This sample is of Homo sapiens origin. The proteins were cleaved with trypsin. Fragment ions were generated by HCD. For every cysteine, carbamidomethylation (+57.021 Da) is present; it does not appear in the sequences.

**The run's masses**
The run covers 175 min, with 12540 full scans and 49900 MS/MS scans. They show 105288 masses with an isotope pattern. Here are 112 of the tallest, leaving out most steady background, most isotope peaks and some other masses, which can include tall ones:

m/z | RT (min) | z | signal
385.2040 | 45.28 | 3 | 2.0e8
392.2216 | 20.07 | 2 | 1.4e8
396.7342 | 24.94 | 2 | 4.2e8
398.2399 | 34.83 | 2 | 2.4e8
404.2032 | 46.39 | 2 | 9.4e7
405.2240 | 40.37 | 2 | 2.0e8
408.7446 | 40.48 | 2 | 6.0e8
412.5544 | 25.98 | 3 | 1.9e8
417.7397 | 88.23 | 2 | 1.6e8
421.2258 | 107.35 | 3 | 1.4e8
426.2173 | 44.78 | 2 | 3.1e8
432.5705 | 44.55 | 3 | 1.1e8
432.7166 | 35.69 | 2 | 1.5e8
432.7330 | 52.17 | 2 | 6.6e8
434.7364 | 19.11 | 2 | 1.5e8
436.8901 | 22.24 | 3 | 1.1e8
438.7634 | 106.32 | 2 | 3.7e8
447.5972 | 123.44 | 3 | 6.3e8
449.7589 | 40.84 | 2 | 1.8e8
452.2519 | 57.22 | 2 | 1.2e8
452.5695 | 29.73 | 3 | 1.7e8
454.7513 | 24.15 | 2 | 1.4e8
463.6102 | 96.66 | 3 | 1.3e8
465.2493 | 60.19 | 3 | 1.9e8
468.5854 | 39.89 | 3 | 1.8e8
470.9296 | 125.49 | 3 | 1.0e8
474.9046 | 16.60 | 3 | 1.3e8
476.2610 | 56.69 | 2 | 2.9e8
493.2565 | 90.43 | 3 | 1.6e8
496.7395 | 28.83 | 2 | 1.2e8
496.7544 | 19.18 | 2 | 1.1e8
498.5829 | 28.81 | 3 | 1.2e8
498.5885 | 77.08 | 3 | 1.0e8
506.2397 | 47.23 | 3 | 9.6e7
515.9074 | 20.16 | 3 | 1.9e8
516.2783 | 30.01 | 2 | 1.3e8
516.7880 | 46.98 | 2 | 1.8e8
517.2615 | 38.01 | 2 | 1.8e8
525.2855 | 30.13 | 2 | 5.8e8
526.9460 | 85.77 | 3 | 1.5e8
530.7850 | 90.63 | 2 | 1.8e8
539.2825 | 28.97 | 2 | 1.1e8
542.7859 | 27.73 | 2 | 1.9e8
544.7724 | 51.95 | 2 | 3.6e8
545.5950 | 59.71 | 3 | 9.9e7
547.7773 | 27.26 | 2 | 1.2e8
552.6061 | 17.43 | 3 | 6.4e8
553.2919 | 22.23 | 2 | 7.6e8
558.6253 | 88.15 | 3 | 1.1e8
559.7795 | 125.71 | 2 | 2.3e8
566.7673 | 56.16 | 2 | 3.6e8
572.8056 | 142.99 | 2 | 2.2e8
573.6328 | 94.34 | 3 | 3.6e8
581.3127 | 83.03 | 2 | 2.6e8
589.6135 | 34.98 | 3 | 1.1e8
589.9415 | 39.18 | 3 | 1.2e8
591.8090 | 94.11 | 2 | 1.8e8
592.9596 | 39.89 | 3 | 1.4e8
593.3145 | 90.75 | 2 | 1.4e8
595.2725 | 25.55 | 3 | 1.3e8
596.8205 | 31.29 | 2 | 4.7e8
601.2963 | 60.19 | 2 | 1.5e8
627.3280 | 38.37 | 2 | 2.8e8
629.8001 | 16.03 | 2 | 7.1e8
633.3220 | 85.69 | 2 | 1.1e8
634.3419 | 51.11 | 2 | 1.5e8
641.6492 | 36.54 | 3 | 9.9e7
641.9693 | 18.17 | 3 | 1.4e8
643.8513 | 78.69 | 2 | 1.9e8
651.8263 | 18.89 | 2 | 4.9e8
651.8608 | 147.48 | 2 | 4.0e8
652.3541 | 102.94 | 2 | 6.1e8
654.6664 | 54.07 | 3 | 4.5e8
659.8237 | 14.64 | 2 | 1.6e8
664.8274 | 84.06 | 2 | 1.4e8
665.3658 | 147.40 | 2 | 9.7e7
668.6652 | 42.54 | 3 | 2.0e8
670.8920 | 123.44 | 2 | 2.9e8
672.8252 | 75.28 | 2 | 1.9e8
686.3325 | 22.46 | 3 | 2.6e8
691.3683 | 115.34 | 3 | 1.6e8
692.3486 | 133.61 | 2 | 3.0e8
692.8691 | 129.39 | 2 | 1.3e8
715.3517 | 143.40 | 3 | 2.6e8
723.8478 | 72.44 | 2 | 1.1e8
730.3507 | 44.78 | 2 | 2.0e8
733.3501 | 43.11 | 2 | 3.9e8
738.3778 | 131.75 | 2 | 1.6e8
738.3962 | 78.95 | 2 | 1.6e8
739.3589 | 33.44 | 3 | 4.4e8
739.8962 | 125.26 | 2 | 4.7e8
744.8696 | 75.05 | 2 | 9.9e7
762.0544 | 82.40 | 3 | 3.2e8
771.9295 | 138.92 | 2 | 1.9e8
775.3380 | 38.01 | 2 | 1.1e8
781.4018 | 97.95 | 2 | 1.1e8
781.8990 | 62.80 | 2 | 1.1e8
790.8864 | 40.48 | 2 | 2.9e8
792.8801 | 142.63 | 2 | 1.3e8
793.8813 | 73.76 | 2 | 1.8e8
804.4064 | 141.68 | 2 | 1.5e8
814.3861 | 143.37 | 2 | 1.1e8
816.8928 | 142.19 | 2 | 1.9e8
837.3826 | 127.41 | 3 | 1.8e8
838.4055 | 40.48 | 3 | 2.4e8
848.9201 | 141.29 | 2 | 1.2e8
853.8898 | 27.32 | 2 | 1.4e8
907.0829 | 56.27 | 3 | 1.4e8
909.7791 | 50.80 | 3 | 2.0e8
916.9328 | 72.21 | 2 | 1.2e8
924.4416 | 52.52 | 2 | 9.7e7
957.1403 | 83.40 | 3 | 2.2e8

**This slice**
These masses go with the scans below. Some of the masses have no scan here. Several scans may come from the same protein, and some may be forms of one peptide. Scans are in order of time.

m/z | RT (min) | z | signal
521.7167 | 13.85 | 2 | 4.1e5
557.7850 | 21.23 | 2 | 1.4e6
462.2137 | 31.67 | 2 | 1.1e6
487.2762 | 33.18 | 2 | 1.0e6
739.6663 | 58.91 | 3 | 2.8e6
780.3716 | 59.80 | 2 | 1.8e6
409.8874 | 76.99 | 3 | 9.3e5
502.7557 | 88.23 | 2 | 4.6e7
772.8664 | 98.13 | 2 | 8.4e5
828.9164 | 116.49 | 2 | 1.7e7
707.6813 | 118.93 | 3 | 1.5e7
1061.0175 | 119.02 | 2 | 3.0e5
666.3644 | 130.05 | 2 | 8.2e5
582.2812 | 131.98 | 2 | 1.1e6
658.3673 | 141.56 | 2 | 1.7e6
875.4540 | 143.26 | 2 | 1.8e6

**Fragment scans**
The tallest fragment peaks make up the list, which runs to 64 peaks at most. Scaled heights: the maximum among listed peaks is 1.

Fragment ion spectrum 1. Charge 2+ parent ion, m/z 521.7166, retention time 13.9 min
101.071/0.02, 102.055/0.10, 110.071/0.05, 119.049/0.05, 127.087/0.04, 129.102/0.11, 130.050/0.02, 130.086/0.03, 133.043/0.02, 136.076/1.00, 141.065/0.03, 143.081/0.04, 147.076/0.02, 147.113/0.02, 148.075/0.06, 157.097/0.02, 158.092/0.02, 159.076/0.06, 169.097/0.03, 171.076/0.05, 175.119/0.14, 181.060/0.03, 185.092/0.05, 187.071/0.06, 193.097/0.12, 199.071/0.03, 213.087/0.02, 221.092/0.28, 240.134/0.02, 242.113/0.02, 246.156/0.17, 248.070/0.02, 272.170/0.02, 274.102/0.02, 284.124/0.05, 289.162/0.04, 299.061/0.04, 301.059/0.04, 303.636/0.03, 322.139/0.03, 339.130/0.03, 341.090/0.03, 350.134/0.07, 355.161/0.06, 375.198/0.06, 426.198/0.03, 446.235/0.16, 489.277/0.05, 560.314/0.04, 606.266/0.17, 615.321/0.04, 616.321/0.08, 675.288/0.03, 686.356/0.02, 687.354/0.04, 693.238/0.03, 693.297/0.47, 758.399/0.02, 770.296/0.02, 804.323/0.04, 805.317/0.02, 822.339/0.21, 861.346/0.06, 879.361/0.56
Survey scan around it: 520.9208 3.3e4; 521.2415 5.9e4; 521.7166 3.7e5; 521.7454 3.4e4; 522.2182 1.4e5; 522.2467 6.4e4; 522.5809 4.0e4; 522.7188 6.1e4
Peak labels: y1 +R 175.119, y2 +A 246.156, y3 +E 375.198, y4 +A 446.235, y5 +C 606.266, y5(2+) 303.636, y6 +S 693.297, y7 +E 822.339, y8 +G 879.361, b2 +YG 221.092, b3 +E 350.134, y1-17 158.092, y6-18 675.288, y7-18 804.323, y7-17 805.317, y8-18 861.346, a2 193.097, a3 322.139, int GE-28 159.076, int GE 187.071, int SC 248.070, int GES 274.102, immonium E 102.055, immonium C(cam) 133.043, immonium Y 136.076
Match: YGESCAEAR
Reliability: 99%
Next best: none
Source protein: Synaptotagmin-12 (SYT12, Q8IV01)
Likely interfering peptide: DPAAAPATGNR, 2+, precursor 520.76. Ions: b2 213.087, b3 284.124, y2 289.162, b4 355.161, b5 426.198, y6 615.321, y7 686.356

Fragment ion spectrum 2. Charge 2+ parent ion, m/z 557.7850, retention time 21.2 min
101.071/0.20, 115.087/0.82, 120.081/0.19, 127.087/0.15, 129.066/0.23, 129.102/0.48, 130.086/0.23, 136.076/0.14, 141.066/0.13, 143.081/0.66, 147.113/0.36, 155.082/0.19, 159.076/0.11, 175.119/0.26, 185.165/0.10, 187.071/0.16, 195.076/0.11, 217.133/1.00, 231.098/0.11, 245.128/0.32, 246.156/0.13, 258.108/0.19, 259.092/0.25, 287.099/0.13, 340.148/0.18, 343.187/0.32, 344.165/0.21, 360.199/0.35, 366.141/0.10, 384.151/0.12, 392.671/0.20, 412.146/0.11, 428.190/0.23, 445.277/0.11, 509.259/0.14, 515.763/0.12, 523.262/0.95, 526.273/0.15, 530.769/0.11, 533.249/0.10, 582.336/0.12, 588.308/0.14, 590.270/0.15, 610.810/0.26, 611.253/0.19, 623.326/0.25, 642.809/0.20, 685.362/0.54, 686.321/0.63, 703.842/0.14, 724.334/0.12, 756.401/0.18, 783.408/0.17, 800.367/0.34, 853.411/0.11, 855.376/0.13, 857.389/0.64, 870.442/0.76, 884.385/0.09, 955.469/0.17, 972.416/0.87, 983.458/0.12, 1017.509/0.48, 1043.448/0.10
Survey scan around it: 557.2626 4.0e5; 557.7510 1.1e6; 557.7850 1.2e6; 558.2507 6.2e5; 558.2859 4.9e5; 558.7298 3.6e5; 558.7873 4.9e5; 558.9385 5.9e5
Peak labels: y1 +K 147.113, y4 +NAL 445.277, y5 +H 582.336, y7 +NS 783.408, y8 +S 870.442, y9 +F 1017.509, y9(2+) 509.259, b2 +PF 245.128, b7(2+) 392.671, b8 +A 855.376, b8(2+) 428.190, y1-18 129.102, y1-17 130.086, y8-17 853.411, a2 217.133, immonium F 120.081
Match: PFSNSHNALK
Reliability: 99%
Next best: none
Source protein: Creatine kinase B-type (CKB, P12277)
Likely interfering peptide: AADGNYYNAR, 2+, precursor 557.75. Ions: b2 143.081, y1 175.119, y2 246.156, b3 258.108, y3 360.199, y4 523.262, y5 686.321, y6 800.367, y7 857.389, y8 972.416, y9 1043.448

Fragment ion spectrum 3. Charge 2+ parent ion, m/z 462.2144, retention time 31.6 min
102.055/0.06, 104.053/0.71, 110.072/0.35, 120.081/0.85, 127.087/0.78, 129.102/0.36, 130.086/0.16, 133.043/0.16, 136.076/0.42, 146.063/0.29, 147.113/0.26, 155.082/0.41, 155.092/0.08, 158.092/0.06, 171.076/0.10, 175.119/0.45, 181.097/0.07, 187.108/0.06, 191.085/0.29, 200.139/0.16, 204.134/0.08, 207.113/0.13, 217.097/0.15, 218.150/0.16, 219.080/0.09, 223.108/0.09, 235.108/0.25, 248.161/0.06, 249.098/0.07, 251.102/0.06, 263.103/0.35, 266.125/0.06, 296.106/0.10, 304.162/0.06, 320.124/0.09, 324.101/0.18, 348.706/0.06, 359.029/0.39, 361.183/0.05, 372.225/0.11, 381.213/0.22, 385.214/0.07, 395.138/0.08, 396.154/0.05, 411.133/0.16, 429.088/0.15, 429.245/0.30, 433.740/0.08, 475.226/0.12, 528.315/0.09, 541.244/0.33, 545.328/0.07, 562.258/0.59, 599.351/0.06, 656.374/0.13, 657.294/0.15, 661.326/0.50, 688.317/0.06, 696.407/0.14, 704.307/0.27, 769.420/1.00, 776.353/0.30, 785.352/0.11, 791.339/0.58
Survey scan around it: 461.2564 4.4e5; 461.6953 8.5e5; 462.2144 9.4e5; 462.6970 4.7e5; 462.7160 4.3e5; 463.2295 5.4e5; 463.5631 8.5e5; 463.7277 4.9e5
Peak labels: y1 +R 175.119, y3 +AD 361.183, y4 +N 475.226, y5 +S 562.258, y6 +V 661.326, y7 +D 776.353, b2 +FD 263.103, y1-17 158.092, a2 235.108, immonium F 120.081
Match: FDVSNADR
Reliability: 99%
Next best: none
Source protein: Creatine kinase B-type (CKB, P12277) (or a close relative)

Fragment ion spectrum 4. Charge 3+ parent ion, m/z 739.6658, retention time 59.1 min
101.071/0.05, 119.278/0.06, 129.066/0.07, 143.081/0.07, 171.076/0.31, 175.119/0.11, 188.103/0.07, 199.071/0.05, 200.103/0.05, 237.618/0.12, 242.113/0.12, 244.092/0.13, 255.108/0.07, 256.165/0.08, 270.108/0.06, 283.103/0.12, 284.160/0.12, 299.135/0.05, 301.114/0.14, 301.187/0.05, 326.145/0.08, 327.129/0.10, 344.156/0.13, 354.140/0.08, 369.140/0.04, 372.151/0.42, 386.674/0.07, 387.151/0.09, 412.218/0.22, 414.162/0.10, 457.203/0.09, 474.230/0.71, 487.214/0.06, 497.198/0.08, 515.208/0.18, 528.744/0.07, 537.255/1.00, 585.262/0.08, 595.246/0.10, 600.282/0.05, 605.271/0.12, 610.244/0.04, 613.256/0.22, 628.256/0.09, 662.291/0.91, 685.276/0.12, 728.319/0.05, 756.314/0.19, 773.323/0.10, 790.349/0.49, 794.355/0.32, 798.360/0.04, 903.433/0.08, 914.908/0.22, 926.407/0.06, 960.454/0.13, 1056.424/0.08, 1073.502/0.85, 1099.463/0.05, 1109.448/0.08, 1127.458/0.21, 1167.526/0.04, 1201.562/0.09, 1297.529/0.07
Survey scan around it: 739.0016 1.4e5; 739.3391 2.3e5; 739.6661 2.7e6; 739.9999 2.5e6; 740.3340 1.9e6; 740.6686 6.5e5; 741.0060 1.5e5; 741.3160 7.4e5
Peak labels: no assignments
Match: unidentified

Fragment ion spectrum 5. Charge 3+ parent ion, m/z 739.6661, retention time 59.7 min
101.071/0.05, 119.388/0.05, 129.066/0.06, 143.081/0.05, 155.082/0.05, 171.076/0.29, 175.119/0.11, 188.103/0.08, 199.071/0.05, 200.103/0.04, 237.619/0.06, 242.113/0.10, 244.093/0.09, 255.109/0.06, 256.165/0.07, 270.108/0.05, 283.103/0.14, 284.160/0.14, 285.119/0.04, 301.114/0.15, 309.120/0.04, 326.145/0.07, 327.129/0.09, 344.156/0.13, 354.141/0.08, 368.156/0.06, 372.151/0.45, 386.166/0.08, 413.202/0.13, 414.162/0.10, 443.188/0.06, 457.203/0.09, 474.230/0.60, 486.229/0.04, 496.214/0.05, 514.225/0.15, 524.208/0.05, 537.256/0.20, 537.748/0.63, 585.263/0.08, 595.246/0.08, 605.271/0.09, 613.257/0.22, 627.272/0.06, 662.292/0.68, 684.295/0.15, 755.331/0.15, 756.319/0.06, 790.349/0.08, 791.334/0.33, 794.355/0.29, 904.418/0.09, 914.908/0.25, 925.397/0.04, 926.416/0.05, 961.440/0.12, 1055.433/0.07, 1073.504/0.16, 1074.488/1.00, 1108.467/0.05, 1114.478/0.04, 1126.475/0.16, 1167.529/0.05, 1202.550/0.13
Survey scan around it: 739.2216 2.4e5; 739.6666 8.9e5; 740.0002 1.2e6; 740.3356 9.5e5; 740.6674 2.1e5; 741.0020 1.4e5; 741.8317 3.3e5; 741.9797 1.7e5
Peak labels: y1 +R 175.119, b8 926.416, b9 +F 1073.504, y6-18 794.355, b2-17 199.071, b4-18 474.230, a1 101.071, a2 188.103
Match: QSLYGDYVFDTNRHDDNR isolated at M+2
Reliability: 30%
Next best: something else (prob. 70%)
Source protein: Adenomatous polyposis coli protein (APC, P25054), if the peptide is right

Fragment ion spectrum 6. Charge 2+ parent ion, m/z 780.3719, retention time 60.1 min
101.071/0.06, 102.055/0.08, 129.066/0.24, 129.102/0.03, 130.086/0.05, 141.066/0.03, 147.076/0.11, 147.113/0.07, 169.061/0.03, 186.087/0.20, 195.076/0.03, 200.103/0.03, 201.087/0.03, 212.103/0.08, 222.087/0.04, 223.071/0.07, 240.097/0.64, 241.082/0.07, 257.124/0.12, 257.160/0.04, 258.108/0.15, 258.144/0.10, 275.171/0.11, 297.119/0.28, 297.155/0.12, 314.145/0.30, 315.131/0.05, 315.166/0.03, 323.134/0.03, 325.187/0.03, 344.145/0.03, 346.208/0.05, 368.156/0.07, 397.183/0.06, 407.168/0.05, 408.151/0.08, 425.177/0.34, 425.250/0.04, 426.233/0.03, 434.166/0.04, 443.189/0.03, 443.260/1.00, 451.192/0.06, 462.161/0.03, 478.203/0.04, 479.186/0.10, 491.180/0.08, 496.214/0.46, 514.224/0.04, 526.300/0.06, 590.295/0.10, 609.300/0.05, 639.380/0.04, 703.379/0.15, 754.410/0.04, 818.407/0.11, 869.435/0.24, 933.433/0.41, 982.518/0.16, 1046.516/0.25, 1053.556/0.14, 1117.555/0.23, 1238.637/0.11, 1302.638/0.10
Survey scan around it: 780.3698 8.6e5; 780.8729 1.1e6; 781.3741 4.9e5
Peak labels: y1 +K 147.113, y2 +Q 275.171, y3 +A 346.208, y4 +P 443.260, y5 +M(+15.99) 590.295, y6 +L 703.379, y7 +D 818.407, y8 +D 933.433, y9 +I 1046.516, y10 +A 1117.555, y12 +GQ 1302.638, b2 +EQ 258.108, b3 +G 315.131, b4 +Q 443.189, b5 +A 514.224, y1-18 129.102, y1-17 130.086, y2-18 257.160, y2-17 258.144, y4-18 425.250, y4-17 426.233, y5-64 526.300, y6-64 639.380, y7-64 754.410, y8-64 869.435, y9-64 982.518, y10-64 1053.556, y12-64 1238.637, b2-18 240.097, b2-17 241.082, b3-18 297.119, b4-18 425.177, b5-18 496.214, b6-18 609.300, a1 102.055, int QG 186.087, int QA 200.103, int GQA 257.124, int PAQ 297.155, int QGQ 314.145, int IDD 344.145, int DDLM(+15.99) 491.180, immonium Q 101.071
Match: EQGQAIDDLM(+15.99)PAQK
Reliability: 99%
Next best: none
Source protein: Creatine kinase B-type (CKB, P12277)

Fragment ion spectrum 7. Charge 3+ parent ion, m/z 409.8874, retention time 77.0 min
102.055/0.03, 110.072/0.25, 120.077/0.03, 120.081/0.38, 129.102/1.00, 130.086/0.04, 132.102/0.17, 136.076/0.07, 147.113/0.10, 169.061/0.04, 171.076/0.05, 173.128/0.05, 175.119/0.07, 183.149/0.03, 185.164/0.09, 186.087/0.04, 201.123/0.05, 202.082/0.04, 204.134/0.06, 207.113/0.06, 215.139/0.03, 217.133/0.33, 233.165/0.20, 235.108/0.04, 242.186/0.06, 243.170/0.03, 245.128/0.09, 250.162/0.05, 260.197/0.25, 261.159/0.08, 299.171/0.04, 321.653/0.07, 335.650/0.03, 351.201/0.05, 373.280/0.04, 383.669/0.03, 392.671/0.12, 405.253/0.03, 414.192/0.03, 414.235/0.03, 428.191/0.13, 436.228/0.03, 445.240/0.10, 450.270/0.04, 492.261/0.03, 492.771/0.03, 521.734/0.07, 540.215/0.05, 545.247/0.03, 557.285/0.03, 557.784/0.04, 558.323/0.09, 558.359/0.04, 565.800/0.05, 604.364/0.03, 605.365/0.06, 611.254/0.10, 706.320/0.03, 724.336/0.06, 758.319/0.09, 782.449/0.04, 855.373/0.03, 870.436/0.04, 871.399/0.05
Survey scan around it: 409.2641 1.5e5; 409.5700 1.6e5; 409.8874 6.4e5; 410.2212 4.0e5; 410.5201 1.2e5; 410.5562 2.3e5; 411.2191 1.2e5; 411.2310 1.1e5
Against scan 2, this peptide measures about 113.08 Da heavier. Shared peaks include scan 2's b2, b7(2+), b8 and b8(2+). Shifted by that mass, divided by the ion's charge: that scan's y1 to 260.197 (y2 here), y4 to 558.359 (y5 here), y9(2+) to 565.800 (y10(2+) here).
Peak labels: y1 +L 132.102, y2 +K 260.197, y3 +L 373.280, y5 +NA 558.359, y7 +SH 782.449, y10(2+) +FSN 565.800, b2 +PF 245.128, b6(2+) 335.650, b7(2+) +N 392.671, b8 +A 855.373, b8(2+) 428.191, y2-18 242.186, y2-17 243.170, y10-17(2+) 557.285, b7-18(2+) 383.669, a2 217.133, int NAL 299.171, int HNAL 436.228, immonium H 110.072, immonium F 120.081, y10-17(2+) iso1 557.784
Match: PFSNSHNALKL
Reliability: 99%
Next best: none
Source protein: Creatine kinase B-type (CKB, P12277)

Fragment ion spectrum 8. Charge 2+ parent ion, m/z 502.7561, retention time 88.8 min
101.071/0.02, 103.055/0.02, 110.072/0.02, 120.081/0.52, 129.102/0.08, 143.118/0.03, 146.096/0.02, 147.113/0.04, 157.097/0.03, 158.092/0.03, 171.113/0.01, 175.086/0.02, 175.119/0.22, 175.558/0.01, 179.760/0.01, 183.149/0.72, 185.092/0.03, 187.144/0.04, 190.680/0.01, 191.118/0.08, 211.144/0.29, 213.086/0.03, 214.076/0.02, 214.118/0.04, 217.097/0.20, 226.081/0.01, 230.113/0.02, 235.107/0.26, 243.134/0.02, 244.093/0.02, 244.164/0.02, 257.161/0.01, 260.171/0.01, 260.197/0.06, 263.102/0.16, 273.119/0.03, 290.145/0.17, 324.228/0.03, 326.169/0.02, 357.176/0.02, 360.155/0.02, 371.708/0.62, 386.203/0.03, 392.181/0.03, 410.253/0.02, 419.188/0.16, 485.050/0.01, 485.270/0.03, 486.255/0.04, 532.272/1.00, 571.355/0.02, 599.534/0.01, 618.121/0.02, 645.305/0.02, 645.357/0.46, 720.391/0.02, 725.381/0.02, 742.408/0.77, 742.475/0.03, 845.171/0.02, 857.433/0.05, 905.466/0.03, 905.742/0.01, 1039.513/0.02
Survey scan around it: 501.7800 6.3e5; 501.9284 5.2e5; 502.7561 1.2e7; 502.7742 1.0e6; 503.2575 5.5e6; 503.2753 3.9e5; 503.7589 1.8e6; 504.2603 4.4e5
Peak labels: y1 +R 175.119, y2 +D 290.145, y3 +E 419.188, y4 +I 532.272, y5 +I 645.357, y6 +P 742.408, y6(2+) 371.708, y7 +D 857.433, b2 +FD 263.102, b3 +P 360.155, y1-17 158.092, y2-17 273.119, y6-17 725.381, a2 235.107, int PI-28 183.149, int DP-28 185.092, int PI 211.144, int DP 213.086, int IE 243.134, int PII 324.228, int DPI 326.169, immonium F 120.081
Match: FDPIIEDR
Reliability: 99%
Next best: none
Source protein: Creatine kinase B-type (CKB, P12277)

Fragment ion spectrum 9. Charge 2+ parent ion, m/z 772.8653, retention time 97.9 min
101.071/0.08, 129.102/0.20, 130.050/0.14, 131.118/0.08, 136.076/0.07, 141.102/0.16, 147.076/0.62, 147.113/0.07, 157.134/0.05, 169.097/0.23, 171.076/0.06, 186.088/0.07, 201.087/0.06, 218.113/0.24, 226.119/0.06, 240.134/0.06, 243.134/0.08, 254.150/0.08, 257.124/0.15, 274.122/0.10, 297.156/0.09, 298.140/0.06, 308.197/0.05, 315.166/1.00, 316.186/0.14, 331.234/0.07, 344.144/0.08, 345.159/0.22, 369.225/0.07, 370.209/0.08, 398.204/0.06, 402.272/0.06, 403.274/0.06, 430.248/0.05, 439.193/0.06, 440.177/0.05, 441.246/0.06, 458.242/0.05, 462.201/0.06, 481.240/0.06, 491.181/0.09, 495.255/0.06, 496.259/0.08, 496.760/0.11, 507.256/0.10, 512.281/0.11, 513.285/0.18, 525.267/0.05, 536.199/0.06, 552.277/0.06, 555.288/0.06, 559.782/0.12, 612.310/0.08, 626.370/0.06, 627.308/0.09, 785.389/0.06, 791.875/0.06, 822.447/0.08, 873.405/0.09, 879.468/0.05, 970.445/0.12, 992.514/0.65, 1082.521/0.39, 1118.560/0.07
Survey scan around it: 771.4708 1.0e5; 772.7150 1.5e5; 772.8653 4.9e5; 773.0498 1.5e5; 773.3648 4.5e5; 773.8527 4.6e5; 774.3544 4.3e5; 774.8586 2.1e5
Peak labels: y1 +Q 147.076, y2 +A 218.113, y3 +P 315.166, y4 +M(+15.99) 462.201, b2 +LE 243.134, b6 627.308, b9 +IDD 970.445, y1-17 130.050, y2-17 201.087, y3-18 297.156, y3-17 298.140, y4-64 398.204, int GQA 257.124, int IDD 344.144, int GQAI 370.209, int DDLM(+15.99) 491.181, immonium Q 101.071
Match: LEQGQAIDDLM(+15.99)PAQ
Reliability: 99%
Next best: none
Source protein: Creatine kinase B-type (CKB, P12277)

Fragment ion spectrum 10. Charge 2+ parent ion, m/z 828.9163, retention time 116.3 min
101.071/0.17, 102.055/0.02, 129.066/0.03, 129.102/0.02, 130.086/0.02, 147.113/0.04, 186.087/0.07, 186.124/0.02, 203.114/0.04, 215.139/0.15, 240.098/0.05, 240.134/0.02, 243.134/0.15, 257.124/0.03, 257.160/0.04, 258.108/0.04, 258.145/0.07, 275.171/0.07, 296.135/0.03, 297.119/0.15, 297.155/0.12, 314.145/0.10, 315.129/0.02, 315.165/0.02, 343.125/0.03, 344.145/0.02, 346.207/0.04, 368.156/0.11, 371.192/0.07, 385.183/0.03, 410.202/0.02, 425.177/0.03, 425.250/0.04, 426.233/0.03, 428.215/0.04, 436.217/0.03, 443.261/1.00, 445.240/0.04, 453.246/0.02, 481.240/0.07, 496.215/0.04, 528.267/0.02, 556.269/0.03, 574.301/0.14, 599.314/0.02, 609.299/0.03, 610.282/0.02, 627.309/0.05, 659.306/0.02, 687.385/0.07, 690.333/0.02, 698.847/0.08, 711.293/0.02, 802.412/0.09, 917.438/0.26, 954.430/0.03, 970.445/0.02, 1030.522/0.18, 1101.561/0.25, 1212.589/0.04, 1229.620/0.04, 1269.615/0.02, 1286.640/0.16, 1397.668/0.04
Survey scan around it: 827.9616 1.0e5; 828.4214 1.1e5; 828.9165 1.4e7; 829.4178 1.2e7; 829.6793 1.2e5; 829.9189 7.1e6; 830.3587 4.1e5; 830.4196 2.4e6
Compared with scan 6, the neutral mass is about 97.09 Da heavier. The peaks in common include that scan's y1, y2, y3 and y4. Shifted by that mass: scan 6's y5 to 687.385 (y6 here), y8 to 1030.522 (y9 here).
Peak labels: y1 +K 147.113, y2 +Q 275.171, y3 +A 346.207, y4 +P 443.261, y5 +M 574.301, y6 +L 687.385, y7 +D 802.412, y8 +D 917.438, y9 +I 1030.522, y10 +A 1101.561, y11 +Q 1229.620, y12 +G 1286.640, b2 +LE 243.134, b3 +Q 371.192, b4 +G 428.215, b5 +Q 556.269, b6 +A 627.309, b9 +IDD 970.445, y1-18 129.102, y1-17 130.086, y2-18 257.160, y2-17 258.145, y4-18 425.250, y4-17 426.233, y11-17 1212.589, y12-17 1269.615, y13-17 1397.668, y13-18(2+) 698.847, b4-18 410.202, b6-18 609.299, b6-17 610.282, a2 215.139, a6 599.314, int QG 186.087, int EQ-18 240.098, int GQA 257.124, int EQ 258.108, int EQG-18 297.119, int PAQ 297.155, int QGQ 314.145, int EQG 315.129, int IDD 344.145, int QGQA 385.183, immonium Q 101.071, immonium E 102.055
Match: LEQGQAIDDLMPAQK
Reliability: 99%
Next best: none
Source protein: Creatine kinase B-type (CKB, P12277)

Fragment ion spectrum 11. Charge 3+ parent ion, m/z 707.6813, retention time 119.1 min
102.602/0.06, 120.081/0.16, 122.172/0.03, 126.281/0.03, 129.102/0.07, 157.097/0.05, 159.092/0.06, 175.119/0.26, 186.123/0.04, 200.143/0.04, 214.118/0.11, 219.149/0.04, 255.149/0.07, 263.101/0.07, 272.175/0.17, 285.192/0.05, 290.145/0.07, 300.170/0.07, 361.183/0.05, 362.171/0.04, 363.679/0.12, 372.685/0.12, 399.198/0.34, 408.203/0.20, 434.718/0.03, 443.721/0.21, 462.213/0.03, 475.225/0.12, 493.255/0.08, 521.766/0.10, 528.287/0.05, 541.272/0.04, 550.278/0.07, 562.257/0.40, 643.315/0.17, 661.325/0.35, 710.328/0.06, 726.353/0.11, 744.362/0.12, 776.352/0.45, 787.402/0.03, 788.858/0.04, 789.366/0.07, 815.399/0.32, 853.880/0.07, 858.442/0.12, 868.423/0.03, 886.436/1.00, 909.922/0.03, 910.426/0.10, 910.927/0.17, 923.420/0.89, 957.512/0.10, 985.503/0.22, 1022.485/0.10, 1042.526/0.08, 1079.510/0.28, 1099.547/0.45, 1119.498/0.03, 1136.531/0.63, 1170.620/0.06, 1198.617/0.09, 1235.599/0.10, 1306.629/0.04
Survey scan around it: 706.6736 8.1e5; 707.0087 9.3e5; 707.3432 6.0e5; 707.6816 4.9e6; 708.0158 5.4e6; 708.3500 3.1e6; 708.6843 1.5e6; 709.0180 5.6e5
Relative to scan 3, this peptide measures about 1197.61 Da heavier. Recurring here: scan 3's y1, y3, y4, y5, y6 and y7.
Peak labels: y1 +R 175.119, y2 +D 290.145, y3 +A 361.183, y4 +N 475.225, y5 +S 562.257, y6 +V 661.325, y7 +D 776.352, y8 +F 923.420, y8(2+) 462.213, y9 +V 1022.485, y10 +G 1079.510, y11 +G 1136.531, y12 +V 1235.599, y13 +A 1306.629, b6 528.287, b7 +D 643.315, b8 +T 744.362, b8(2+) 372.685, b9 +A 815.399, b9(2+) 408.203, b10 +A 886.436, b10(2+) 443.721, b11 +V 985.503, b11(2+) 493.255, b12 +G 1042.526, b12(2+) 521.766, b13 +G 1099.547, b13(2+) 550.278, b14 +V 1198.617, y11-17 1119.498, y16-17(2+) 788.858, b8-18 726.353, b8-18(2+) 363.679, b9-18(2+) 399.198, b10-18 868.423, b10-18(2+) 434.718, b13-18(2+) 541.272, a9 787.402, a10 858.442, a11 957.512, a14 1170.620, int GV-28 129.102, int GV 157.097, int GGV 214.118, int FD 263.101, int VFD 362.171, immonium F 120.081, y16-17(2+) iso1 789.366
Match: RGTGGVDTAAVGGVFDVSNADR
Reliability: 99%
Next best: none
Source protein: Creatine kinase B-type (CKB, P12277)

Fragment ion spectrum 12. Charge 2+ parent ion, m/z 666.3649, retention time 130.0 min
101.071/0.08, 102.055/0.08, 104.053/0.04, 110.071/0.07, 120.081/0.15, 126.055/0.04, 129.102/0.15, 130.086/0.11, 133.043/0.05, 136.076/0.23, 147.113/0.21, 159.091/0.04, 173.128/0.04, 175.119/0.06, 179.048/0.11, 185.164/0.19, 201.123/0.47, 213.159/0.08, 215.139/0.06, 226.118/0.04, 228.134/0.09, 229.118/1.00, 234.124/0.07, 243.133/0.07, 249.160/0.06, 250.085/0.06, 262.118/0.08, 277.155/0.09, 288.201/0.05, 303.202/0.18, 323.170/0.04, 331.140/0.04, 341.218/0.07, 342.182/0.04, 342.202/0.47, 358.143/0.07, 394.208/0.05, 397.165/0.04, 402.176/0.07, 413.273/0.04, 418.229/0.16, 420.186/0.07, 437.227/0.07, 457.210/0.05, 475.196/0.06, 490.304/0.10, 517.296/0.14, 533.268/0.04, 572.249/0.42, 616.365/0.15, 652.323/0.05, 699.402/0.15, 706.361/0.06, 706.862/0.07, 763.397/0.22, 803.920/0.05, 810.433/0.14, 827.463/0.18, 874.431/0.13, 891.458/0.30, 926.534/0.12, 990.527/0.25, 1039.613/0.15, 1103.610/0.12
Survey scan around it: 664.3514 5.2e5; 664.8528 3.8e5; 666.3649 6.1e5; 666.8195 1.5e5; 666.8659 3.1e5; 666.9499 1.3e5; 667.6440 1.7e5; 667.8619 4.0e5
Peak labels: y1 +K 147.113, y3 +GV 303.202, y4 +D 418.229, y5 +V 517.296, y6 +V 616.365, y7 +M(+15.99) 763.397, y8 +Q 891.458, y9 +V 990.527, y10 +L 1103.610, b2 +VE 229.118, b3 +L 342.202, y1-18 129.102, y1-17 130.086, y7-64 699.402, y8-64 827.463, y8-17 874.431, y8-18(2+) 437.227, y9-64 926.534, y10-64 1039.613, a2 201.123, int LV-28 185.164, int LV 213.159, int EL-28 215.139, int VQ 228.134, int EL 243.133, int LVQ 341.218, immonium Q 101.071, immonium E 102.055, immonium M 104.053
Match: VELVQM(+15.99)VVDGVK
Reliability: 99%
Next best: none
Source protein: Creatine kinase B-type (CKB, P12277)

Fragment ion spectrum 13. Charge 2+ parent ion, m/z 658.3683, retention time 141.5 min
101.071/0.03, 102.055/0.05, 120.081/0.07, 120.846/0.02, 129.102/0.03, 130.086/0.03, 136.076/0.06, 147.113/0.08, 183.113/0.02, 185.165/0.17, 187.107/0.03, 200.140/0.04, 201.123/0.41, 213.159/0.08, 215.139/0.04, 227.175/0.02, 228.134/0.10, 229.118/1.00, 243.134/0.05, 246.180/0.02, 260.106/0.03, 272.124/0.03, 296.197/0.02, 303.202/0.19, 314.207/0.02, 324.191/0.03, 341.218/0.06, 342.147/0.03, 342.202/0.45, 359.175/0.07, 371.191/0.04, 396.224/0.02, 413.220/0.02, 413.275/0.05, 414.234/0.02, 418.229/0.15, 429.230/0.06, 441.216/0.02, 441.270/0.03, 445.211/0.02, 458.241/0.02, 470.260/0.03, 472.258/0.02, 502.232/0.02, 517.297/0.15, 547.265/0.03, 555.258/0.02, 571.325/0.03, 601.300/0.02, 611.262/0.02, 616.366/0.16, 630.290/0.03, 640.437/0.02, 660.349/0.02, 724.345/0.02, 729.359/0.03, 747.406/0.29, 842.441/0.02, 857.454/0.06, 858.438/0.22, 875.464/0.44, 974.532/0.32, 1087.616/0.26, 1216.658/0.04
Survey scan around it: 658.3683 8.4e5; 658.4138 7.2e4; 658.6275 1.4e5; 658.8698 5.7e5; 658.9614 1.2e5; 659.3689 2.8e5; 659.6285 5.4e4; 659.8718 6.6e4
Relative to scan 12, the neutral mass is about 15.99 Da lighter. Recurring here: scan 12's b2, b3, y1, y3, y4, y5 and y6. Moved by the same mass: scan 12's y7 to 747.406, y8 to 875.464, y9 to 974.532, y10 to 1087.616.
Peak labels: y1 +K 147.113, y2 +V 246.180, y3 +G 303.202, y4 +D 418.229, y5 +V 517.297, y6 +V 616.366, y7 +M 747.406, y8 +Q 875.464, y9 +V 974.532, y10 +L 1087.616, y11 +E 1216.658, b2 +VE 229.118, b3 +L 342.202, b4 +V 441.270, y1-18 129.102, y1-17 130.086, y8-18 857.454, y8-17 858.438, y8-18(2+) 429.230, b3-18 324.191, a2 201.123, a3 314.207, a4 413.275, int LV-28 185.165, int VQ-28 200.140, int LV 213.159, int EL-28 215.139, int VQ 228.134, int EL 243.134, int QM 260.106, int VDG 272.124, int LVQ 341.218, int VQM 359.175, int VVDG 371.191, int MVVD 445.211, int VQMV 458.241, int ELVQ 470.260, int LVQM 472.258, immonium Q 101.071, immonium E 102.055
Match: VELVQMVVDGVK
Reliability: 99%
Next best: none
Source protein: Creatine kinase B-type (CKB, P12277)

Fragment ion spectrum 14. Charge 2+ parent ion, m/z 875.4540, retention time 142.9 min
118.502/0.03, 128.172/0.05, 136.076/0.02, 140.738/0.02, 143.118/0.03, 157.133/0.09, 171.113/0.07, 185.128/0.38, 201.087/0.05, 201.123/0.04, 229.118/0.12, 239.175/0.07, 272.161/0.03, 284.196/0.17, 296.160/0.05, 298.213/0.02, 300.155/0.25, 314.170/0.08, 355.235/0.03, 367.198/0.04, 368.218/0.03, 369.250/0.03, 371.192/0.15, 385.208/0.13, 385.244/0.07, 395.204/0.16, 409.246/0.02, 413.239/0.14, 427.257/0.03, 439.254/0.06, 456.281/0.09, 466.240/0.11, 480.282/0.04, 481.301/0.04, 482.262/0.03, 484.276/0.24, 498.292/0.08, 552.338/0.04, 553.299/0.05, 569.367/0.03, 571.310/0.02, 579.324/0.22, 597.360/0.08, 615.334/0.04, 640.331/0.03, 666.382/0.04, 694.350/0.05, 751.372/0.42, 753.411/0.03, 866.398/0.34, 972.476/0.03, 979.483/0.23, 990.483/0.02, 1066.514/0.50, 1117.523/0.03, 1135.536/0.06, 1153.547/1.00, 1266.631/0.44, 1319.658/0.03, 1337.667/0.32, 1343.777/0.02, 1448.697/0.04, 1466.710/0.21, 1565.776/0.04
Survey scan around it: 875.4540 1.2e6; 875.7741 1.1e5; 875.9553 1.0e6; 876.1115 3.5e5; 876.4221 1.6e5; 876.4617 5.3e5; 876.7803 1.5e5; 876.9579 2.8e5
Peak labels: y3 +GRY 395.204, y4 +A 466.240, y5 +L 579.324, y6 +D 694.350, y7 +G 751.372, y8 +D 866.398, y9 +L 979.483, y10 +S 1066.514, y11 +S 1153.547, y12 +L 1266.631, y13 +A 1337.667, y14 +E 1466.710, y15 +V 1565.776, b2 +LA 185.128, b3 +V 284.196, b4 +E 413.239, b5 +A 484.276, b6 +L 597.360, y11-18 1135.536, y13-18 1319.658, y14-18 1448.697, b7-18 666.382, b8-18 753.411, a2 157.133, a4 385.244, a5 456.281, a6 569.367, int AV-28 143.118, int AV 171.113, int EA 201.087, int LS 201.123, int VE 229.118, int ALS 272.161, int EAL-18 296.160, int AVE 300.155, int EAL 314.170, int AVEA 371.192, immonium Y 136.076
Match: LAVEALSSLDGDLAGRY
Reliability: 99%
Next best: none
Source protein: Creatine kinase B-type (CKB, P12277)

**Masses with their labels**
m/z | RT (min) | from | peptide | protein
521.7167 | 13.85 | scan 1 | YGESCAEAR | SYT12
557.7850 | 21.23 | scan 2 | PFSNSHNALK | CKB
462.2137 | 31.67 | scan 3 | FDVSNADR | CKB (or a close relative)
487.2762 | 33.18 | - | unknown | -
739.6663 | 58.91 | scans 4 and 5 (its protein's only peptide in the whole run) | QSLYGDYVFDTNRHDDNR isolated at M+2 (only a guess) | APC, if the peptide is right (rests on one peptide)
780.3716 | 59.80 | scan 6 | EQGQAIDDLM(+15.99)PAQK | CKB
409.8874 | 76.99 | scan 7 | PFSNSHNALKL | CKB
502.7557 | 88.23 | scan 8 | FDPIIEDR | CKB
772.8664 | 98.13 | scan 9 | LEQGQAIDDLM(+15.99)PAQ | CKB
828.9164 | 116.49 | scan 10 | LEQGQAIDDLMPAQK | CKB
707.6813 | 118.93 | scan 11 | RGTGGVDTAAVGGVFDVSNADR | CKB
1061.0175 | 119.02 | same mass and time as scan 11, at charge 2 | RGTGGVDTAAVGGVFDVSNADR | CKB
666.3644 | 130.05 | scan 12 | VELVQM(+15.99)VVDGVK | CKB
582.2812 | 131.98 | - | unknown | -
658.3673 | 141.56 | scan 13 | VELVQMVVDGVK | CKB
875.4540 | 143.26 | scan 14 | LAVEALSSLDGDLAGRY | CKB

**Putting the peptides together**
- Scans 2, 3, 6, 7, 8, 9, 10, 11, 12, 13 and 14: 10 peptides of Creatine kinase B-type (CKB, P12277). These scans cover residues 2-12, 89-96, 157-173, 320-341, 347-358 and 367-381 of its 381 residues. 1 of the peptides could also come from a close relative.